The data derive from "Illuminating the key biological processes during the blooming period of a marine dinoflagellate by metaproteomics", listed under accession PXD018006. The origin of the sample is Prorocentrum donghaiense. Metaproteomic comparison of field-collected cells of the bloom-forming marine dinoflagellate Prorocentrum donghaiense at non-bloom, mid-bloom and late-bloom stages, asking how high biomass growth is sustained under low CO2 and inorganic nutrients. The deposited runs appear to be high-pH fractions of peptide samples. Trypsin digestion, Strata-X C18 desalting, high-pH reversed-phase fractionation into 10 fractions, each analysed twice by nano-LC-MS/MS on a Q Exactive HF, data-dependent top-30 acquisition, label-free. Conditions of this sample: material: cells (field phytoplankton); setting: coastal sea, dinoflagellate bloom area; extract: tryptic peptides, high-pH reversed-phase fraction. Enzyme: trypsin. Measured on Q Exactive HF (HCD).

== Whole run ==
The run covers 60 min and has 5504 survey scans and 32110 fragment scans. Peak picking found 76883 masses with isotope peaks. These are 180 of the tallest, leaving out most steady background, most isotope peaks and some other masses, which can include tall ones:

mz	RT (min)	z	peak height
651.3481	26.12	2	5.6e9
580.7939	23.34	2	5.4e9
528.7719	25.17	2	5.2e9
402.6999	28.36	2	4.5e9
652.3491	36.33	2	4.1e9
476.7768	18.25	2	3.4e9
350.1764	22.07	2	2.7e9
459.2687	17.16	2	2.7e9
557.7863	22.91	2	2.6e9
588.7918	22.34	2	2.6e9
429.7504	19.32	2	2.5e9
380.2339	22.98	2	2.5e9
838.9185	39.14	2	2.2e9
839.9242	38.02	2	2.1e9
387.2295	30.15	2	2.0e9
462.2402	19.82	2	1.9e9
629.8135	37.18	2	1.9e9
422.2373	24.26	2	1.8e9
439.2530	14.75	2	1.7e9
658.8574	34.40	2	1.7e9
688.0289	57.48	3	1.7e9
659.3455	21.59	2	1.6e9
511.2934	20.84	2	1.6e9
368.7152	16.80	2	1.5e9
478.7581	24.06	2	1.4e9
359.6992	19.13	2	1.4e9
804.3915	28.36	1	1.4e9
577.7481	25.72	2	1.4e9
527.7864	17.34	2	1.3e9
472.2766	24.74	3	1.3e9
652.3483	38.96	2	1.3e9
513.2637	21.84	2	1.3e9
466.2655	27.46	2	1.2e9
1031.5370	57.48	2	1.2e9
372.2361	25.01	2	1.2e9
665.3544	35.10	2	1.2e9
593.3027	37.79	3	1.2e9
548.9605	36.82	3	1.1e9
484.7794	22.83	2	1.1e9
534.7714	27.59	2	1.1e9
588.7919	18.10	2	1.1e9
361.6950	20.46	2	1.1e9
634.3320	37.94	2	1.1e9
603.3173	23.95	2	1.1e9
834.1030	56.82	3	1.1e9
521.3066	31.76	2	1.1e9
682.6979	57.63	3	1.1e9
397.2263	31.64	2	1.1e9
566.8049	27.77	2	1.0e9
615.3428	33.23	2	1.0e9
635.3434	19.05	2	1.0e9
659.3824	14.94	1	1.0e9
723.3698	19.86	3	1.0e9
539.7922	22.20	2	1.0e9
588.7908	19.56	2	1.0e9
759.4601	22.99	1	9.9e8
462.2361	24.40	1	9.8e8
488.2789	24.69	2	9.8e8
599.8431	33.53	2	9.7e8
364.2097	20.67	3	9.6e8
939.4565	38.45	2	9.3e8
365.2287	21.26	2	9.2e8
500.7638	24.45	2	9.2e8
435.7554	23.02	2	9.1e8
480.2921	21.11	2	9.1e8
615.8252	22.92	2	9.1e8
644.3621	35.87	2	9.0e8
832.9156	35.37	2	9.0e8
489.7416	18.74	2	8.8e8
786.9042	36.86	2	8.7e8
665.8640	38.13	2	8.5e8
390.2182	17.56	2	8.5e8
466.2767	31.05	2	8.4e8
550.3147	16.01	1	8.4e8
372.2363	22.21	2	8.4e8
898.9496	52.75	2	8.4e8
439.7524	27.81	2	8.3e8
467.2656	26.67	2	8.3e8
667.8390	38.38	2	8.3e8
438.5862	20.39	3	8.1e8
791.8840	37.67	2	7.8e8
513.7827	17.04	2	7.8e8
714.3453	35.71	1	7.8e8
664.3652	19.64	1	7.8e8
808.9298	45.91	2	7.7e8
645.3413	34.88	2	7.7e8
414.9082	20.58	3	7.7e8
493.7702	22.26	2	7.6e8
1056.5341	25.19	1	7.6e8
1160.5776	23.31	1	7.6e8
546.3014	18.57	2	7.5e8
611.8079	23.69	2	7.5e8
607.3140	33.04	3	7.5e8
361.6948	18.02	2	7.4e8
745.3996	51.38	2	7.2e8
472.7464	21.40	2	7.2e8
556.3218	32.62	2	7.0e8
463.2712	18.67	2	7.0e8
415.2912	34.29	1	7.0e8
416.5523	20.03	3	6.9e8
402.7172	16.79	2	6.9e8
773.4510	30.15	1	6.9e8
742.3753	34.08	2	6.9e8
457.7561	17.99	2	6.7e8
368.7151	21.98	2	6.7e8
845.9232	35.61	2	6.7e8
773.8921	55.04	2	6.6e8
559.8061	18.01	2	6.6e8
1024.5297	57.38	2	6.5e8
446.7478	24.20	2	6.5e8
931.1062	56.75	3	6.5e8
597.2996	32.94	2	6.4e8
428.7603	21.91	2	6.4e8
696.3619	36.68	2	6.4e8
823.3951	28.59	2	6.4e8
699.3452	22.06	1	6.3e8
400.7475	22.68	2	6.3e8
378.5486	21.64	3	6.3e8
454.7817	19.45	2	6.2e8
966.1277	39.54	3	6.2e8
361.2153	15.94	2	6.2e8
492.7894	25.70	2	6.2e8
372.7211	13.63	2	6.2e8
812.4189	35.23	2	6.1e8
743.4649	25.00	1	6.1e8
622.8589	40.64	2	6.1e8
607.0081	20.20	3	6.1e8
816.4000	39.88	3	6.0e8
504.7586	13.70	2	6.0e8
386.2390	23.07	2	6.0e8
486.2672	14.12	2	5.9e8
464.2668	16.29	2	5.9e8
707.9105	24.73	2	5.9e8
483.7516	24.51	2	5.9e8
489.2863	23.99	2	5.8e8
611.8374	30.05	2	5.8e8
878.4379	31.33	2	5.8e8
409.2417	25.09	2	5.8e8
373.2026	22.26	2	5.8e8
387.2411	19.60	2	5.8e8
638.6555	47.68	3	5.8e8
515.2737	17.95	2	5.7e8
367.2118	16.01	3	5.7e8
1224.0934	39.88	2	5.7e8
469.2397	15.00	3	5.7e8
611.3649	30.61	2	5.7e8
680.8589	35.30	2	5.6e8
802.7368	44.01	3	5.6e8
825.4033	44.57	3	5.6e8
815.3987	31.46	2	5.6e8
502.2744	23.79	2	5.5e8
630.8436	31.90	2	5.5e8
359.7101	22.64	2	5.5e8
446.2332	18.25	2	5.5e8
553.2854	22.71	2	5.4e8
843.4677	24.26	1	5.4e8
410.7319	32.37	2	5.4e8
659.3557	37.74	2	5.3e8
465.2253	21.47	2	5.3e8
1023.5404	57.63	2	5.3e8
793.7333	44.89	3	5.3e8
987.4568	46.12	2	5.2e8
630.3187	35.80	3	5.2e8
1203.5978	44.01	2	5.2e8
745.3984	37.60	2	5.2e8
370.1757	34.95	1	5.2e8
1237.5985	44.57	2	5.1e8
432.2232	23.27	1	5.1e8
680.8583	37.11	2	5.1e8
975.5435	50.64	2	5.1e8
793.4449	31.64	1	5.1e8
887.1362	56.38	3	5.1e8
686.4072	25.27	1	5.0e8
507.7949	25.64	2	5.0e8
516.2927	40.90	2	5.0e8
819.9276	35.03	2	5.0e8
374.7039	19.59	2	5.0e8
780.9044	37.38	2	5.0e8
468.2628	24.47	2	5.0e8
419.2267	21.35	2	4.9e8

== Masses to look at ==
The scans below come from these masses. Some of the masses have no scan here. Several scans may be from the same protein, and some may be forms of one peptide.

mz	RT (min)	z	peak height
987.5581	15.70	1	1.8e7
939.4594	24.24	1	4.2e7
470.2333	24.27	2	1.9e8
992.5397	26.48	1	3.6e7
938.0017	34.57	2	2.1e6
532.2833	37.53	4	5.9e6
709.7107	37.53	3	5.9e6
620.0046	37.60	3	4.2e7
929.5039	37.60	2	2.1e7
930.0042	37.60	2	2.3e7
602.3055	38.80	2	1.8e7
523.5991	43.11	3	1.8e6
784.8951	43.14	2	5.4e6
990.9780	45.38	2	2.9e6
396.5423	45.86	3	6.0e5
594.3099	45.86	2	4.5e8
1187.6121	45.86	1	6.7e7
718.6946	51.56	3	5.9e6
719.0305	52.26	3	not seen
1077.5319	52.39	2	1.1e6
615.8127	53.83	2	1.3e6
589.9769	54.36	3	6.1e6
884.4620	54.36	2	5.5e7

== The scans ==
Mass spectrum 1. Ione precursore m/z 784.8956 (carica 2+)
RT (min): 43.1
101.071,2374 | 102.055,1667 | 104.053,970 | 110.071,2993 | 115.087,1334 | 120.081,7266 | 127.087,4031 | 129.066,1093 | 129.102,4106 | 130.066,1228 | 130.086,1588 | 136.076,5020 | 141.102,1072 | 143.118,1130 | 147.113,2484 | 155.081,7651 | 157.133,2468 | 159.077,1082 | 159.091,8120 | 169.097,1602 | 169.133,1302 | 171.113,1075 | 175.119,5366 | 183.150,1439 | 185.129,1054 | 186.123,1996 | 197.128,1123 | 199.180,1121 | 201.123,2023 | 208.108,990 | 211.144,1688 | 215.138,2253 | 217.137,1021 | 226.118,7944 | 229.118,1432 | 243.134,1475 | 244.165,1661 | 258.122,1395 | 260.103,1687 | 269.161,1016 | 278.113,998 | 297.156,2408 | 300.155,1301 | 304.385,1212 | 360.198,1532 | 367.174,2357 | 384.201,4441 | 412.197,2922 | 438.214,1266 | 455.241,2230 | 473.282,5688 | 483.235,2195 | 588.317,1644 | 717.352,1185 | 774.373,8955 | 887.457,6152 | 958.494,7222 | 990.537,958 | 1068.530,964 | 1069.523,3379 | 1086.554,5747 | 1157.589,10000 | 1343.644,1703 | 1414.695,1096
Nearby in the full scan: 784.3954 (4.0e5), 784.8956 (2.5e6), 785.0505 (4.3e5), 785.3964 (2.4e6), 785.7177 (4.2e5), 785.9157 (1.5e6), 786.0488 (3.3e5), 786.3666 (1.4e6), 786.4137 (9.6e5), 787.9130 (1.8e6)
Interpretation: GPAWAQALGEDLGQR
Certainty: very strong
Protein: Ubiquitinyl hydrolase 1 (PCOR1329_LOCUS58402, A0ABN9VIN7, Prorocentrum cordatum)
Fragment annotation: 175.119 is y1, 360.198 is y3, 473.282 is y4, 717.352 is y6, 774.373 is y7, 887.457 is y8, 958.494 is y9, 1086.554 is y10, 1157.589 is y11, 1414.695 is y13, 155.081 is b2, 226.118 is b3, 412.197 is b4, 483.235 is b5, 1069.523 is y10-NH3, 208.108 is b3-H2O, 127.087 is a2, 384.201 is a4, 455.241 is a5, 141.102 is PA-CO internal, 143.118 is LG-CO internal, 157.133 is AL-CO internal, 169.097 is PA internal, 171.113 is LG internal, 185.129 is AL internal, 201.123 is DL-CO internal, 229.118 is DL internal, 258.122 is AW internal, 300.155 is LGE internal, 101.071 is immonium Q, 102.055 is immonium E, 159.091 is immonium W

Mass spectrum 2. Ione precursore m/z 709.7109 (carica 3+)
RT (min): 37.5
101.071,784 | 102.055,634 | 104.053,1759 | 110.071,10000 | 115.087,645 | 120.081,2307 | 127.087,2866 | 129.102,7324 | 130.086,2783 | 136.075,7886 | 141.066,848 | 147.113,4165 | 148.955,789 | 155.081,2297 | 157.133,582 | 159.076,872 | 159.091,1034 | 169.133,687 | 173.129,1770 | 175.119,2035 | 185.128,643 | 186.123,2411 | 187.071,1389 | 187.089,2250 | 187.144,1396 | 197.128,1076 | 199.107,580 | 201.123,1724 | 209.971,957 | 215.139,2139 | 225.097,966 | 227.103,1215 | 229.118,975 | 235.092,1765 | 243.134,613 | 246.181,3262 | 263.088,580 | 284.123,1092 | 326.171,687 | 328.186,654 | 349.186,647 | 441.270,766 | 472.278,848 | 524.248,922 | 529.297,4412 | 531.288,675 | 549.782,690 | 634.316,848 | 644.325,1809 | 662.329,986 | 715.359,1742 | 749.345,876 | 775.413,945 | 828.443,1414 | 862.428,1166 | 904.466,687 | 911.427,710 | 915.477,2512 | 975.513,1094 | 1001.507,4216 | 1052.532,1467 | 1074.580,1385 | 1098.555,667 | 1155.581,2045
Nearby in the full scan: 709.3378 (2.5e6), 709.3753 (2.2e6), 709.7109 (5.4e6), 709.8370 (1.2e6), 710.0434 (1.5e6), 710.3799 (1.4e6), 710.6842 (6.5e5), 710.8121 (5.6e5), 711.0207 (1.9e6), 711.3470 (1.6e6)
Interpretation: ADYGKVDILVHSLAN[+0.9840]GPEVK isolated at M+1
Certainty: strong
Protein: Enoyl-[acyl-carrier-protein] reductase (NADH) (PCOR1329_LOCUS30084, A0ABN9SJG9, Prorocentrum cordatum)
Fragment annotation: 147.113 is y1, 246.181 is y2, 472.278 is y4, 529.297 is y5, 644.325 is y6, 715.359 is y7, 828.443 is y8, 915.477 is y9, 1052.532 is y10, 187.071 is b2, 634.316 is b6, 749.345 is b7, 862.428 is b8, 975.513 is b9, 1074.580 is b10, 129.102 is y1-H2O, 130.086 is y1-NH3, 159.076 is a2, 127.087 is GP-CO internal, 155.081 is GP internal, 157.133 is LA-CO internal, 173.129 is SL-CO internal, 185.128 is LA internal, 186.123 is GK internal, 199.107 is PE-CO internal, 201.123 is SL internal, 225.097 is HS internal, 227.103 is PE internal, 229.118 is DI internal, 284.123 is GPE internal, 326.171 is PEV internal, 328.186 is VDI internal, 349.186 is YGK internal, 441.270 is VDIL internal, 102.055 is immonium E, 110.071 is immonium H, 136.075 is immonium Y

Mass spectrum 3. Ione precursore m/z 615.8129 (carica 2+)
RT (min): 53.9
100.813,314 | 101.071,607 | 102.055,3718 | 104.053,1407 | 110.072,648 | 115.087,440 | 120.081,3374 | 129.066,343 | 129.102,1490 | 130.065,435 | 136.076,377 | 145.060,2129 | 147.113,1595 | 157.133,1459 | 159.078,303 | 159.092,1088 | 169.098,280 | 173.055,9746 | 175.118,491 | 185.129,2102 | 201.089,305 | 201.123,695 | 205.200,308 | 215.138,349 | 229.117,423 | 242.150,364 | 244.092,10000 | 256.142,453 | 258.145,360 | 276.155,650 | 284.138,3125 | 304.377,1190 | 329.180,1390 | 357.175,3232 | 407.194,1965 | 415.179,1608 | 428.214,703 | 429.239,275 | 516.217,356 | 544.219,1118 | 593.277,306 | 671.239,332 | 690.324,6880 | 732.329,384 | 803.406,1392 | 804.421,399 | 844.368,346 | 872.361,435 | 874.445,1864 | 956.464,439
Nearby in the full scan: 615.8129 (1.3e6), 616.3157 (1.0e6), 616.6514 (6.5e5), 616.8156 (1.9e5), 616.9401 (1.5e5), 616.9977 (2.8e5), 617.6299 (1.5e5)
Interpretation: [+43.0058]-EALALPWMEK
Certainty: strong
Protein: PSI-J (PCOR1329_LOCUS77769, A0ABN9XPZ3, Prorocentrum cordatum)
Fragment annotation: 147.113 is y1, 276.155 is y2, 407.194 is y3, 593.277 is y4, 690.324 is y5, 803.406 is y6, 874.445 is y7, 173.055 is b1, 244.092 is b2, 357.175 is b3, 428.214 is b4, 129.102 is y1-H2O, 258.145 is y2-H2O, 145.060 is a1, 329.180 is a3, 157.133 is AL-CO internal, 185.129 is AL internal, 256.142 is PW-CO internal, 284.138 is PW internal, 415.179 is PWM internal, 544.219 is PWME internal, 102.055 is immonium E, 104.053 is immonium M, 159.092 is immonium W

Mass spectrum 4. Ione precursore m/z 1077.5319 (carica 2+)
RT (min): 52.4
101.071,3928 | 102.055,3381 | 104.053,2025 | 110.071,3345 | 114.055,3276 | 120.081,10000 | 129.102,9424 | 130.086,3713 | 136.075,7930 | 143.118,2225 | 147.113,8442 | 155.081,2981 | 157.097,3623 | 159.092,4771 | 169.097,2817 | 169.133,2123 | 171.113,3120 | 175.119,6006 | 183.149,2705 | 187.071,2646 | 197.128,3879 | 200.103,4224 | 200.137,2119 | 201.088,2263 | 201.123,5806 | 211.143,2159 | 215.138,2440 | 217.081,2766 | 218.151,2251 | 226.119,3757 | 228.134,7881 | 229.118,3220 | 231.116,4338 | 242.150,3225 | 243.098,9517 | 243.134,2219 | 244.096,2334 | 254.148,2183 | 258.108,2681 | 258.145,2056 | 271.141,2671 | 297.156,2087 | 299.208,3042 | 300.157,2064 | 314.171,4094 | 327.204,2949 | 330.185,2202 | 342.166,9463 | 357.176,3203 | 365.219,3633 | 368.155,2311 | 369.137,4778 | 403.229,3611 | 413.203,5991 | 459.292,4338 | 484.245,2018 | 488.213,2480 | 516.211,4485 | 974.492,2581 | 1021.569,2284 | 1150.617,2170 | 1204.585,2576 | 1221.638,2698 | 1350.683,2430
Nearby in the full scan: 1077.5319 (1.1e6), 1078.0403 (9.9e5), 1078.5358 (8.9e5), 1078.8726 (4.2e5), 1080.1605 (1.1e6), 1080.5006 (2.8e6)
Interpretation: QAADFASLEAEYTANIGAIAK
Certainty: strong
Protein: Uncharacterized protein (PCOR1329_LOCUS77269, A0ABN9XJ59, Prorocentrum cordatum)
Fragment annotation: 147.113 is y1, 218.151 is y2, 459.292 is y5, 1021.569 is y10, 1150.617 is y11, 1221.638 is y12, 1350.683 is y13, 200.103 is b2, 271.141 is b3, 129.102 is y1-H2O, 130.086 is y1-NH3, 200.137 is y2-H2O, 201.123 is y2-NH3, 368.155 is b4-H2O, 369.137 is b4-NH3, 516.211 is b5-NH3, 101.071 is a1, 242.150 is IGA internal, 258.108 is AAD internal, 314.171 is LEA internal, 102.055 is immonium E, 120.081 is immonium F, 136.075 is immonium Y

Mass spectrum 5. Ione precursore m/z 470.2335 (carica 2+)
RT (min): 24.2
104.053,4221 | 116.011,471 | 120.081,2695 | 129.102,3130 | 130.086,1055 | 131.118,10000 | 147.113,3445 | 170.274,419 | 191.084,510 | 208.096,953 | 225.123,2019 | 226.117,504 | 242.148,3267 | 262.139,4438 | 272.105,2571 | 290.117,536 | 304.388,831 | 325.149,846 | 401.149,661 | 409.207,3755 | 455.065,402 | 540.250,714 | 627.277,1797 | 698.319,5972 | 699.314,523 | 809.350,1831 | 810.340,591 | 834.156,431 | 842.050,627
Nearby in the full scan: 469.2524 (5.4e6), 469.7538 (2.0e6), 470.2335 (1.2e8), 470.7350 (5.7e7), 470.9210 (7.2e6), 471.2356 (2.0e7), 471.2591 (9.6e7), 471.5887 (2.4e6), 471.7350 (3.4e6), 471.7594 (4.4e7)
Interpretation: LQASMFDK
Certainty: very strong
Protein: ATP synthase F1 complex delta/epsilon subunit N-terminal domain-containing protein (PCOR1329_LOCUS62946, A0ABN9W2Q0, Prorocentrum cordatum)
Fragment annotation: 147.113 is y1, 262.139 is y2, 409.207 is y3, 540.250 is y4, 627.277 is y5, 698.319 is y6, 242.148 is b2, 129.102 is y1-H2O, 130.086 is y1-NH3, 809.350 is y7-NH3, 225.123 is b2-NH3, 272.105 is ASM-H2O internal, 290.117 is ASM internal, 104.053 is immonium M, 120.081 is immonium F

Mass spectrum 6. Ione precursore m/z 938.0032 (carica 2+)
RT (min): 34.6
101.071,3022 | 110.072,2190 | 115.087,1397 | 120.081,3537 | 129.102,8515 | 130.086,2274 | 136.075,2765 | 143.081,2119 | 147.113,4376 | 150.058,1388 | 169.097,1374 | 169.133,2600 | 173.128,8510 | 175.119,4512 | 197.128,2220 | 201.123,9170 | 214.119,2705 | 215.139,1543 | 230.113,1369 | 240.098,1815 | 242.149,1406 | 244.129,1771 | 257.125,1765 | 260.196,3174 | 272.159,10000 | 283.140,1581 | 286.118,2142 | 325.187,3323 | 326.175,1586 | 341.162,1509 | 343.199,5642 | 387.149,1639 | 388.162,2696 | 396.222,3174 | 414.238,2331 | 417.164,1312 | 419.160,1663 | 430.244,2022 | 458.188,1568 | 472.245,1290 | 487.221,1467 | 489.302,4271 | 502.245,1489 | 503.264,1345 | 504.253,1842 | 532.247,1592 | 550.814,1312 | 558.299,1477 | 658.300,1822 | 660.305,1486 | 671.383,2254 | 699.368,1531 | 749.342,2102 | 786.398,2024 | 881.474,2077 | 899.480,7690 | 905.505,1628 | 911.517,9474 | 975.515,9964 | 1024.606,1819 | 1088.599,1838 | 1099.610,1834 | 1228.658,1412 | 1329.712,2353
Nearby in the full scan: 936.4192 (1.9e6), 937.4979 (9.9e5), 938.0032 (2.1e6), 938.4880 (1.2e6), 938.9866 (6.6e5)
Interpretation: SIAAAEDKIPM[+15.9949]LETQLK isolated at M+1
Certainty: strong
Protein: Uncharacterized protein (PCOR1329_LOCUS77269, A0ABN9XJ59, Prorocentrum cordatum)
Fragment annotation: 147.113 is y1, 260.196 is y2, 489.302 is y4, 975.515 is y8, 1088.599 is y9, 201.123 is b2, 272.159 is b3, 343.199 is b4, 414.238 is b5, 658.300 is b7, 786.398 is b8, 899.480 is b9, 129.102 is y1-H2O, 130.086 is y1-NH3, 911.517 is y8-CH4SO, 1024.606 is y9-CH4SO, 325.187 is b4-H2O, 396.222 is b5-H2O, 881.474 is b9-H2O, 173.128 is a2, 905.505 is p-CH4SO(2+), 115.087 is AA-CO internal, 143.081 is AA internal, 214.119 is AAA internal, 230.113 is TQ internal, 242.149 is QL internal, 244.129 is DK internal, 387.149 is AAED internal, 487.221 is PM[+15.9949]LE internal, 101.071 is immonium Q

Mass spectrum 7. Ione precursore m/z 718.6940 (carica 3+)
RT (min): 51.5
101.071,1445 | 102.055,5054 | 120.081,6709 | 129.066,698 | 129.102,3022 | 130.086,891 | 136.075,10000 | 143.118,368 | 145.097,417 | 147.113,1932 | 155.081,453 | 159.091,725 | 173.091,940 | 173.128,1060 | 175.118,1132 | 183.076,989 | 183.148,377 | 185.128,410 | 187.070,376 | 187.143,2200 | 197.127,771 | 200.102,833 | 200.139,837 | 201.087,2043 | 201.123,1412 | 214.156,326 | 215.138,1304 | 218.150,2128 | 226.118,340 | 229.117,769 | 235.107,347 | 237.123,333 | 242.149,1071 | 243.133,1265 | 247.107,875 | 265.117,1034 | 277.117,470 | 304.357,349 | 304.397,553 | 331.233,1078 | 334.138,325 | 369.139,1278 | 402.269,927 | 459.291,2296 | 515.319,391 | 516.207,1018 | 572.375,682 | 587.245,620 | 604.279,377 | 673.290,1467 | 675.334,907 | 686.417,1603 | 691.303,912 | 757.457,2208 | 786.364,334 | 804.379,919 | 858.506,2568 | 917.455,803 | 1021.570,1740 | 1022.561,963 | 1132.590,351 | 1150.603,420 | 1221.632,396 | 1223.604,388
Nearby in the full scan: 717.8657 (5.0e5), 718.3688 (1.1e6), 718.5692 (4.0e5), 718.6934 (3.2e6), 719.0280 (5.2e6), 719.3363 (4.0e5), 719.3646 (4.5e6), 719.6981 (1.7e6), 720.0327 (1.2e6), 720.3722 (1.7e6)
Same neutral mass as scan 4, in a different charge state. Shared peaks include that scan's b2, y1, y2, y5, y10, y11 and y12.
Interpretation: QAADFASLEAEYTANIGAIAK
Certainty: very strong
Protein: Uncharacterized protein (PCOR1329_LOCUS77269, A0ABN9XJ59, Prorocentrum cordatum)
Fragment annotation: 147.113 is y1, 218.150 is y2, 331.233 is y3, 402.269 is y4, 459.291 is y5, 572.375 is y6, 686.417 is y7, 757.457 is y8, 858.506 is y9, 1021.570 is y10, 1150.603 is y11, 1221.632 is y12, 200.102 is b2, 604.279 is b6, 691.303 is b7, 804.379 is b8, 129.102 is y1-H2O, 130.086 is y1-NH3, 200.139 is y2-H2O, 201.123 is y2-NH3, 1132.590 is y11-H2O, 183.076 is b2-NH3, 369.139 is b4-NH3, 516.207 is b5-NH3, 587.245 is b6-NH3, 673.290 is b7-H2O, 101.071 is a1, 129.066 is GA internal, 145.097 is TA-CO internal, 155.081 is TA-H2O internal, 173.091 is TA internal, 185.128 is AI internal, 187.070 is AD internal, 201.087 is EA internal, 215.138 is LE-CO internal, 237.123 is YT-CO internal, 242.149 is IGA internal, 243.133 is LE internal, 247.107 is YT-H2O internal, 265.117 is YT internal, 334.138 is ADF internal, 102.055 is immonium E, 120.081 is immonium F, 136.075 is immonium Y

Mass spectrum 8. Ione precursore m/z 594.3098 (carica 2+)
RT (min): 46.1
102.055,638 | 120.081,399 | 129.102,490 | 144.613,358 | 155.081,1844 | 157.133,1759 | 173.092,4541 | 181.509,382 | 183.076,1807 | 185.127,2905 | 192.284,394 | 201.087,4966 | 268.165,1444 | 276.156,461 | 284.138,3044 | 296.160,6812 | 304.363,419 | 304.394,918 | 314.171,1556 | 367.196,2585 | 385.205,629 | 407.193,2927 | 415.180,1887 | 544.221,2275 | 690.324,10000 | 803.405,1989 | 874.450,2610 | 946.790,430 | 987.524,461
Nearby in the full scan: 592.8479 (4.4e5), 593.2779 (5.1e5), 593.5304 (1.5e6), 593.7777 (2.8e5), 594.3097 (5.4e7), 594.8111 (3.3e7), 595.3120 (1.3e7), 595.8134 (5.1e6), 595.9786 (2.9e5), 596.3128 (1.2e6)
Relative to scan 3, this peptide measures about 43.01 Da lighter. Recurring here: that scan's y2, y3, y5, y6 and y7. Moved by the same mass: that scan's b2 to 201.087, b3 to 314.171, b4 to 385.205.
Interpretation: EALALPWMEK
Certainty: very strong
Protein: PSI-J (PCOR1329_LOCUS77769, A0ABN9XPZ3, Prorocentrum cordatum)
Fragment annotation: 276.156 is y2, 407.193 is y3, 690.324 is y5, 803.405 is y6, 874.450 is y7, 987.524 is y8, 201.087 is b2, 314.171 is b3, 385.205 is b4, 129.102 is y1-H2O, 183.076 is b2-H2O, 296.160 is b3-H2O, 367.196 is b4-H2O, 102.055 is a1, 173.092 is a2, 157.133 is AL-CO internal, 185.127 is AL internal, 284.138 is PW internal, 415.180 is PWM internal, 544.221 is PWME internal

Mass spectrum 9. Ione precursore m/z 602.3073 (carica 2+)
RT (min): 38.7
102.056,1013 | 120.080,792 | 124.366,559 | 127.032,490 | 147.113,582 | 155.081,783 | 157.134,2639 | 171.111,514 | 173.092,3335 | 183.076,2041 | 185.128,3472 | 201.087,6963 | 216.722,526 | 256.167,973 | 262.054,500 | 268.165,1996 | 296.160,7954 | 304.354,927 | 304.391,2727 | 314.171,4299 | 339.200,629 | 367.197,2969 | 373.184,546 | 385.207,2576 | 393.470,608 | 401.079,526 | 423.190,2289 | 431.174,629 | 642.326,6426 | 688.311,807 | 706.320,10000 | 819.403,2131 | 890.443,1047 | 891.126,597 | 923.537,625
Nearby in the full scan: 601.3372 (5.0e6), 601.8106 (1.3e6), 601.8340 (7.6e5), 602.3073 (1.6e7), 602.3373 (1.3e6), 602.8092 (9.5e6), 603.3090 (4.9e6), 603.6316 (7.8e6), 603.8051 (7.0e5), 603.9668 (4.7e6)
Against scan 8, this peptide measures about 16.00 Da heavier. Shared peaks include scan 8's b2, b3 and b4. Shifted by that mass: scan 8's y3 to 423.190, y5 to 706.320, y6 to 819.403, y7 to 890.443.
Interpretation: EALALPWM[+15.9949]EK
Certainty: very strong
Protein: PSI-J (PCOR1329_LOCUS77769, A0ABN9XPZ3, Prorocentrum cordatum)
Fragment annotation: 147.113 is y1, 423.190 is y3, 706.320 is y5, 819.403 is y6, 890.443 is y7, 201.087 is b2, 314.171 is b3, 385.207 is b4, 642.326 is y5-CH4SO, 688.311 is y5-H2O, 183.076 is b2-H2O, 296.160 is b3-H2O, 367.197 is b4-H2O, 102.056 is a1, 173.092 is a2, 157.134 is AL-CO internal, 185.128 is AL internal, 256.167 is ALA internal, 431.174 is PWM[+15.9949] internal

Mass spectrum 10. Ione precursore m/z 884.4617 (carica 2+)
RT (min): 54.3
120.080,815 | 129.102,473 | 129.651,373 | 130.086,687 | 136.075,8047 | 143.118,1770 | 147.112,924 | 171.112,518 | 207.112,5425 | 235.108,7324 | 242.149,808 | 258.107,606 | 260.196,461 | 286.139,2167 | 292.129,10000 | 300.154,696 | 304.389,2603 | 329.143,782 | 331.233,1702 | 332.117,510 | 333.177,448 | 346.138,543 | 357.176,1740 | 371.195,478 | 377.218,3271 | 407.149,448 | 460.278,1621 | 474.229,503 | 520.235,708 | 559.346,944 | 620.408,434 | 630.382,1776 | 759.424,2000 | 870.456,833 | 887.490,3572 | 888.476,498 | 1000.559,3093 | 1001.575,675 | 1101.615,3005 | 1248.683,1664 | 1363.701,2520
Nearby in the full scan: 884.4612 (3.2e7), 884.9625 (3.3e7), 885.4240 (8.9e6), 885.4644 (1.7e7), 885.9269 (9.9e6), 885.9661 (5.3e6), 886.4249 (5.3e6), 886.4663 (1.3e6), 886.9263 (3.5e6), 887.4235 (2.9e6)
Interpretation: YAGLDFTIQEAVEAIK
Certainty: very strong
Protein: Enoyl-[acyl-carrier-protein] reductase (NADH) (PCOR1329_LOCUS30084, A0ABN9SJG9, Prorocentrum cordatum)
Fragment annotation: 147.112 is y1, 260.196 is y2, 331.233 is y3, 460.278 is y4, 559.346 is y5, 630.382 is y6, 759.424 is y7, 887.490 is y8, 1000.559 is y9, 1101.615 is y10, 1248.683 is y11, 1363.701 is y12, 235.108 is b2, 292.129 is b3, 520.235 is b5, 129.102 is y1-H2O, 130.086 is y1-NH3, 870.456 is y8-NH3, 207.112 is a2, 143.118 is GL-CO internal, 171.112 is GL internal, 242.149 is IQ internal, 258.107 is QE internal, 286.139 is GLD internal, 300.154 is EAV internal, 329.143 is QEA internal, 357.176 is AGLD internal, 371.195 is IQE internal, 120.080 is immonium F, 136.075 is immonium Y

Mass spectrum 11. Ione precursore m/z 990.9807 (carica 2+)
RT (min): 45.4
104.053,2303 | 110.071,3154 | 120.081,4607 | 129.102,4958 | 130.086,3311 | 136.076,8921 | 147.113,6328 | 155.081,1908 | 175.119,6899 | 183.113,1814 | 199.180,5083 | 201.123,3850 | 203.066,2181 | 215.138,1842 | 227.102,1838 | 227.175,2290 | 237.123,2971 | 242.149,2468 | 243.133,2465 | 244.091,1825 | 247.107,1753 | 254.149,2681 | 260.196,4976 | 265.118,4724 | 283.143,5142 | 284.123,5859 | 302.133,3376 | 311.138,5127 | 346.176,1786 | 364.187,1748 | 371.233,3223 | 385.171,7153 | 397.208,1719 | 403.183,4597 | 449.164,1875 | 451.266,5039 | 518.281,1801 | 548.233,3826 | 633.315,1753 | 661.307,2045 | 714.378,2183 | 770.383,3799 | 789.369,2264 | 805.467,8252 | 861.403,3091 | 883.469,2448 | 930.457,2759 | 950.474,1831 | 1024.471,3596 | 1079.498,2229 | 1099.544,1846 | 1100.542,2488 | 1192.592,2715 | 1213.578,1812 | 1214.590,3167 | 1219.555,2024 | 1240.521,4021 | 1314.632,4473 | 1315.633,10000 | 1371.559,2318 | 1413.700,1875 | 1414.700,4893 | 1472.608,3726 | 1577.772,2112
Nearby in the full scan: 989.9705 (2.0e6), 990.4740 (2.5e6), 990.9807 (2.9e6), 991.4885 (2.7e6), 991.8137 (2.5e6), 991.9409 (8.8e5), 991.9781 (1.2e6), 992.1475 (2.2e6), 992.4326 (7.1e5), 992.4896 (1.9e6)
Interpretation: SDVTYVTNSELGFDYLR isolated at M+2
Certainty: very strong
Protein: Protein translocase subunit SecA (PCOR1329_LOCUS881, A0ABN9P939, Prorocentrum cordatum)
Fragment annotation: 175.119 is y1, 451.266 is y3, 770.383 is y6, 883.469 is y7, 1099.544 is y9, 1213.578 is y10, 1314.632 is y11, 1413.700 is y12, 203.066 is b2, 302.133 is b3, 403.183 is b4, 284.123 is b3-H2O, 385.171 is b4-H2O, 548.233 is b5-H2O, 346.176 is VTY-H2O internal, 364.187 is VTY internal, 120.081 is immonium F, 136.076 is immonium Y, 1100.542 is y9 isotope, 1214.590 is y10 isotope, 1315.633 is y11 isotope, 1414.700 is y12 isotope

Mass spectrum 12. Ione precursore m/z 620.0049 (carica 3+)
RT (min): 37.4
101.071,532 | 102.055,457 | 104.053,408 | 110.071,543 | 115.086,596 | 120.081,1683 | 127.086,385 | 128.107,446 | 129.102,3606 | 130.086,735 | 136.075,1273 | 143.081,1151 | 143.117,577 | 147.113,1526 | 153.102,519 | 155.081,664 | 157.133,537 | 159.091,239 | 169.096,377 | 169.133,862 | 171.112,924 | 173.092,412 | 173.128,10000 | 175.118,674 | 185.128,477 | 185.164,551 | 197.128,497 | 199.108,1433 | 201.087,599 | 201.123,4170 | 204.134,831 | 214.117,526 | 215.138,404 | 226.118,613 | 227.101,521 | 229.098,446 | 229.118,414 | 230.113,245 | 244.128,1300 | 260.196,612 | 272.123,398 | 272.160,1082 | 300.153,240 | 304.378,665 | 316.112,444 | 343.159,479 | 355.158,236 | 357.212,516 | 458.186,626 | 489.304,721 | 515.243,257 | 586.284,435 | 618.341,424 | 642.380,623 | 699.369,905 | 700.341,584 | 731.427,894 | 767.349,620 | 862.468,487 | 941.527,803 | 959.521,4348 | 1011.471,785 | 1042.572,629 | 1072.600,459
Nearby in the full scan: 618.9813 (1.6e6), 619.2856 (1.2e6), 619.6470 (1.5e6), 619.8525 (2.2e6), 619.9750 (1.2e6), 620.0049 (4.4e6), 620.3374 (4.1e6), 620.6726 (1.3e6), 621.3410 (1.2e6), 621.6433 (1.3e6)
Interpretation: SIAAAEDKIPMLETQLK
Certainty: very strong
Protein: Uncharacterized protein (PCOR1329_LOCUS77269, A0ABN9XJ59, Prorocentrum cordatum)
Fragment annotation: 147.113 is y1, 260.196 is y2, 489.304 is y4, 618.341 is y5, 731.427 is y6, 862.468 is y7, 959.521 is y8, 1072.600 is y9, 201.123 is b2, 272.160 is b3, 129.102 is y1-H2O, 130.086 is y1-NH3, 357.212 is y6-H2O(2+), 173.128 is a2, 115.086 is AA-CO internal, 143.081 is AA internal, 157.133 is IA-CO internal, 173.092 is AE-CO internal, 185.128 is IA internal, 201.087 is AE internal, 214.117 is AAA internal, 229.098 is PM internal, 230.113 is TQ internal, 244.128 is DK internal, 272.123 is AAE internal, 316.112 is AED internal, 343.159 is AAAE internal, 101.071 is immonium Q, 102.055 is immonium E, 104.053 is immonium M

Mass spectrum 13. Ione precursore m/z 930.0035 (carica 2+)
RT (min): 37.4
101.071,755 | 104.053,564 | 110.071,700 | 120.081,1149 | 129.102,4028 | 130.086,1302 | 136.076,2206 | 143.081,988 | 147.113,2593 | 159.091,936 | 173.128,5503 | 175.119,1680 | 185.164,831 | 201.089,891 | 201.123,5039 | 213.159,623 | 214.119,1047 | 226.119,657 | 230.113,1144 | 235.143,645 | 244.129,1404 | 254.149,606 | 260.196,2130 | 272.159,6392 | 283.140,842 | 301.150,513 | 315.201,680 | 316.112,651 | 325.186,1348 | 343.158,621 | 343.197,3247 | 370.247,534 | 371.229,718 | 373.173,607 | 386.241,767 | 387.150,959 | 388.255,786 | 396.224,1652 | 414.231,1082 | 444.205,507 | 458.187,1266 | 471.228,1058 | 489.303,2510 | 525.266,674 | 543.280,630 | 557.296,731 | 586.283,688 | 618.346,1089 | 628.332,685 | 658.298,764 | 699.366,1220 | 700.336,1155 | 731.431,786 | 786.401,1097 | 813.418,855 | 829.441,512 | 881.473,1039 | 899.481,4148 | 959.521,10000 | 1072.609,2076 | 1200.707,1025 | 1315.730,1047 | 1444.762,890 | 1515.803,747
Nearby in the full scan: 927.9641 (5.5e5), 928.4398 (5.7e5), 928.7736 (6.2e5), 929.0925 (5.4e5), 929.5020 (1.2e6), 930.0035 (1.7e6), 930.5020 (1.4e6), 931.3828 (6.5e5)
Interpretation: SIAAAEDKIPMLETQLK isolated at M+1
Certainty: very strong
Protein: Uncharacterized protein (PCOR1329_LOCUS77269, A0ABN9XJ59, Prorocentrum cordatum)
Fragment annotation: 147.113 is y1, 260.196 is y2, 388.255 is y3, 489.303 is y4, 618.346 is y5, 731.431 is y6, 959.521 is y8, 1072.609 is y9, 1200.707 is y10, 1315.730 is y11, 1444.762 is y12, 1515.803 is y13, 829.441 is y15(2+), 201.123 is b2, 272.159 is b3, 343.197 is b4, 414.231 is b5, 543.280 is b6, 658.298 is b7, 786.401 is b8, 899.481 is b9, 129.102 is y1-H2O, 130.086 is y1-NH3, 370.247 is y3-H2O, 371.229 is y3-NH3, 254.149 is b3-H2O, 325.186 is b4-H2O, 396.224 is b5-H2O, 525.266 is b6-H2O, 881.473 is b9-H2O, 173.128 is a2, 315.201 is a4, 386.241 is a5, 143.081 is AA internal, 214.119 is AAA internal, 230.113 is TQ internal, 244.129 is DK internal, 316.112 is AED internal, 343.158 is AAAE internal, 373.173 is EDK internal, 387.150 is AAED internal, 444.205 is AEDK internal, 471.228 is PMLE internal, 700.336 is PMLETQ internal, 101.071 is immonium Q, 104.053 is immonium M

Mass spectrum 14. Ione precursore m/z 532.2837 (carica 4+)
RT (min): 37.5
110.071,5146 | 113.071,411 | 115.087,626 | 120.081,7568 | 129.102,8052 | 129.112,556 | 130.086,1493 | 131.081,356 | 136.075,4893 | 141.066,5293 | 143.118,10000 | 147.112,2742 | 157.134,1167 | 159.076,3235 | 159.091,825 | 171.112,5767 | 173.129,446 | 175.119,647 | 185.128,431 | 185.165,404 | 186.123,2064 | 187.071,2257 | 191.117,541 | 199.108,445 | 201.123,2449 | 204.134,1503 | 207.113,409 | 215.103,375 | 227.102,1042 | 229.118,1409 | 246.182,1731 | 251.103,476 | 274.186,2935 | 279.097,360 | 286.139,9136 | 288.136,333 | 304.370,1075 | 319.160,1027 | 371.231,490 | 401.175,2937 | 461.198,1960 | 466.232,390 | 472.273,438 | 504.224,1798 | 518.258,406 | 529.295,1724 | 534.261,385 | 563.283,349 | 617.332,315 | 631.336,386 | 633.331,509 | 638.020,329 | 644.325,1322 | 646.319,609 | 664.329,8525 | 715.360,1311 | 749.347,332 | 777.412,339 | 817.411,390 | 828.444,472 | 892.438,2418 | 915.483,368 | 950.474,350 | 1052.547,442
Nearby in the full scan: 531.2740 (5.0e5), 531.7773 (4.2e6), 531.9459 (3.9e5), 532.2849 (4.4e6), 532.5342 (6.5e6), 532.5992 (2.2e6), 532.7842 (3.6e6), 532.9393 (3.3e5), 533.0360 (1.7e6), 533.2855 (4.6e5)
Interpretation: ADYGKVDILVHSLAN[+0.9840]GPEVK
Certainty: very strong
Protein: Enoyl-[acyl-carrier-protein] reductase (NADH) (PCOR1329_LOCUS30084, A0ABN9SJG9, Prorocentrum cordatum)
Fragment annotation: 147.112 is y1, 246.182 is y2, 472.273 is y4, 529.295 is y5, 644.325 is y6, 715.360 is y7, 828.444 is y8, 915.483 is y9, 1052.547 is y10, 187.071 is b2, 749.347 is b7, 129.102 is y1-H2O, 130.086 is y1-NH3, 518.258 is y10-NH3(2+), 159.076 is a2, 110.071 is immonium H, 136.075 is immonium Y

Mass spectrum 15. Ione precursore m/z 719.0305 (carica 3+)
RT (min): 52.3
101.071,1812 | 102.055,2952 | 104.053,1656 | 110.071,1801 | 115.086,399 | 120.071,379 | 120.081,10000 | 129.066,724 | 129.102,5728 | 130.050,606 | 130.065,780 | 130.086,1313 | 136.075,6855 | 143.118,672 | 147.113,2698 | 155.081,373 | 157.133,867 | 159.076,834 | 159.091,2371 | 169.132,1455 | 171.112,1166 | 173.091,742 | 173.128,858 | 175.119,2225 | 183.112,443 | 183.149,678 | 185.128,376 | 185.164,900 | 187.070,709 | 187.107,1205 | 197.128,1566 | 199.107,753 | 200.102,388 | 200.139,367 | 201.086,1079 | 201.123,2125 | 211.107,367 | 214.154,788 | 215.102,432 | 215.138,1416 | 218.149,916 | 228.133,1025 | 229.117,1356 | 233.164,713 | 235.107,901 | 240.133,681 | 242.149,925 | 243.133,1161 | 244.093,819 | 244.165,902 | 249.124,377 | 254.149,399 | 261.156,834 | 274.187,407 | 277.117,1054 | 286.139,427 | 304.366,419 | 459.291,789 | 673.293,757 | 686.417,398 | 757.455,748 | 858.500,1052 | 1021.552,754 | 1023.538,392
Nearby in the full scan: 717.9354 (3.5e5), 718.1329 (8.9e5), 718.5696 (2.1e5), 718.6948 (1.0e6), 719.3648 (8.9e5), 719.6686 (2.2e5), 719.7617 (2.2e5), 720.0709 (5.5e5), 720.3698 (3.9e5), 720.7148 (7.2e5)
Interpretation: QAADFASLEAEYTANIGAIAK isolated at M+1
Certainty: strong
Protein: Uncharacterized protein (PCOR1329_LOCUS77269, A0ABN9XJ59, Prorocentrum cordatum)
Fragment annotation: 147.113 is y1, 218.149 is y2, 459.291 is y5, 686.417 is y7, 757.455 is y8, 858.500 is y9, 200.102 is b2, 129.102 is y1-H2O, 130.086 is y1-NH3, 200.139 is y2-H2O, 201.123 is y2-NH3, 673.293 is b7-H2O, 101.071 is a1, 242.149 is IGA internal, 102.055 is immonium E, 120.081 is immonium F, 136.075 is immonium Y

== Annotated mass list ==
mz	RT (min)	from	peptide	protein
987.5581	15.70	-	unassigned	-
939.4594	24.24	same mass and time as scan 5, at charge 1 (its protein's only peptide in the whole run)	LQASMFDK	ATP synthase F1 complex delta/epsilon subunit N-terminal domain-containing protein (A0ABN9W2Q0) (rests on one peptide)
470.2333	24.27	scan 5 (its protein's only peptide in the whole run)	LQASMFDK	ATP synthase F1 complex delta/epsilon subunit N-terminal domain-containing protein (A0ABN9W2Q0) (rests on one peptide)
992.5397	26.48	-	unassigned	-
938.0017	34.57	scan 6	SIAAAEDKIPM[+15.9949]LETQLK isolated at M+1	Uncharacterized protein (A0ABN9XJ59)
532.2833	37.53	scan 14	ADYGKVDILVHSLAN[+0.9840]GPEVK	Enoyl-[acyl-carrier-protein] reductase (NADH) (A0ABN9SJG9)
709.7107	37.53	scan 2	ADYGKVDILVHSLAN[+0.9840]GPEVK isolated at M+1	Enoyl-[acyl-carrier-protein] reductase (NADH) (A0ABN9SJG9)
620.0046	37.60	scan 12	SIAAAEDKIPMLETQLK	Uncharacterized protein (A0ABN9XJ59)
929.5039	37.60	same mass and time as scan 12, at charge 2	SIAAAEDKIPMLETQLK	Uncharacterized protein (A0ABN9XJ59)
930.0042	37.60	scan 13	SIAAAEDKIPMLETQLK isolated at M+1	Uncharacterized protein (A0ABN9XJ59)
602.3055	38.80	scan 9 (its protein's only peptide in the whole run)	EALALPWM[+15.9949]EK	PSI-J (A0ABN9XPZ3) (rests on one peptide)
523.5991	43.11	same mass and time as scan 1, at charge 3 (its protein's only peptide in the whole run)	GPAWAQALGEDLGQR	Ubiquitinyl hydrolase 1 (A0ABN9VIN7) (rests on one peptide)
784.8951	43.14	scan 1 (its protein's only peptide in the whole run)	GPAWAQALGEDLGQR	Ubiquitinyl hydrolase 1 (A0ABN9VIN7) (rests on one peptide)
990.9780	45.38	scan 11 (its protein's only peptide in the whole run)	SDVTYVTNSELGFDYLR isolated at M+2	Protein translocase subunit SecA (A0ABN9P939) (rests on one peptide)
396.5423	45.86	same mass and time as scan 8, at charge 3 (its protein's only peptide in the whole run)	EALALPWMEK	PSI-J (A0ABN9XPZ3) (rests on one peptide)
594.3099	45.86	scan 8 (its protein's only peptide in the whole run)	EALALPWMEK	PSI-J (A0ABN9XPZ3) (rests on one peptide)
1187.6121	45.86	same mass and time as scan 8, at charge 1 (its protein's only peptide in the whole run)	EALALPWMEK	PSI-J (A0ABN9XPZ3) (rests on one peptide)
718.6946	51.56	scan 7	QAADFASLEAEYTANIGAIAK	Uncharacterized protein (A0ABN9XJ59)
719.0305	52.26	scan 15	QAADFASLEAEYTANIGAIAK isolated at M+1	Uncharacterized protein (A0ABN9XJ59)
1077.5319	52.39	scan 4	QAADFASLEAEYTANIGAIAK	Uncharacterized protein (A0ABN9XJ59)
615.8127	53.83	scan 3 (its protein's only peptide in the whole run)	[+43.0058]-EALALPWMEK	PSI-J (A0ABN9XPZ3) (rests on one peptide)
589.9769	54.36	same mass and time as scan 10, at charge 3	YAGLDFTIQEAVEAIK	Enoyl-[acyl-carrier-protein] reductase (NADH) (A0ABN9SJG9)
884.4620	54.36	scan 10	YAGLDFTIQEAVEAIK	Enoyl-[acyl-carrier-protein] reductase (NADH) (A0ABN9SJG9)

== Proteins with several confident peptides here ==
- Scans 2, 10 and 14: 2 peptides of Enoyl-[acyl-carrier-protein] reductase (NADH) (PCOR1329_LOCUS30084, A0ABN9SJG9, Prorocentrum cordatum). These scans cover residues 109-144 of its 491 residues.
- Scans 4, 6, 7, 12, 13 and 15: 2 peptides of Uncharacterized protein (PCOR1329_LOCUS77269, A0ABN9XJ59, Prorocentrum cordatum). These scans cover residues 38-54 and 91-111 of its 121 residues.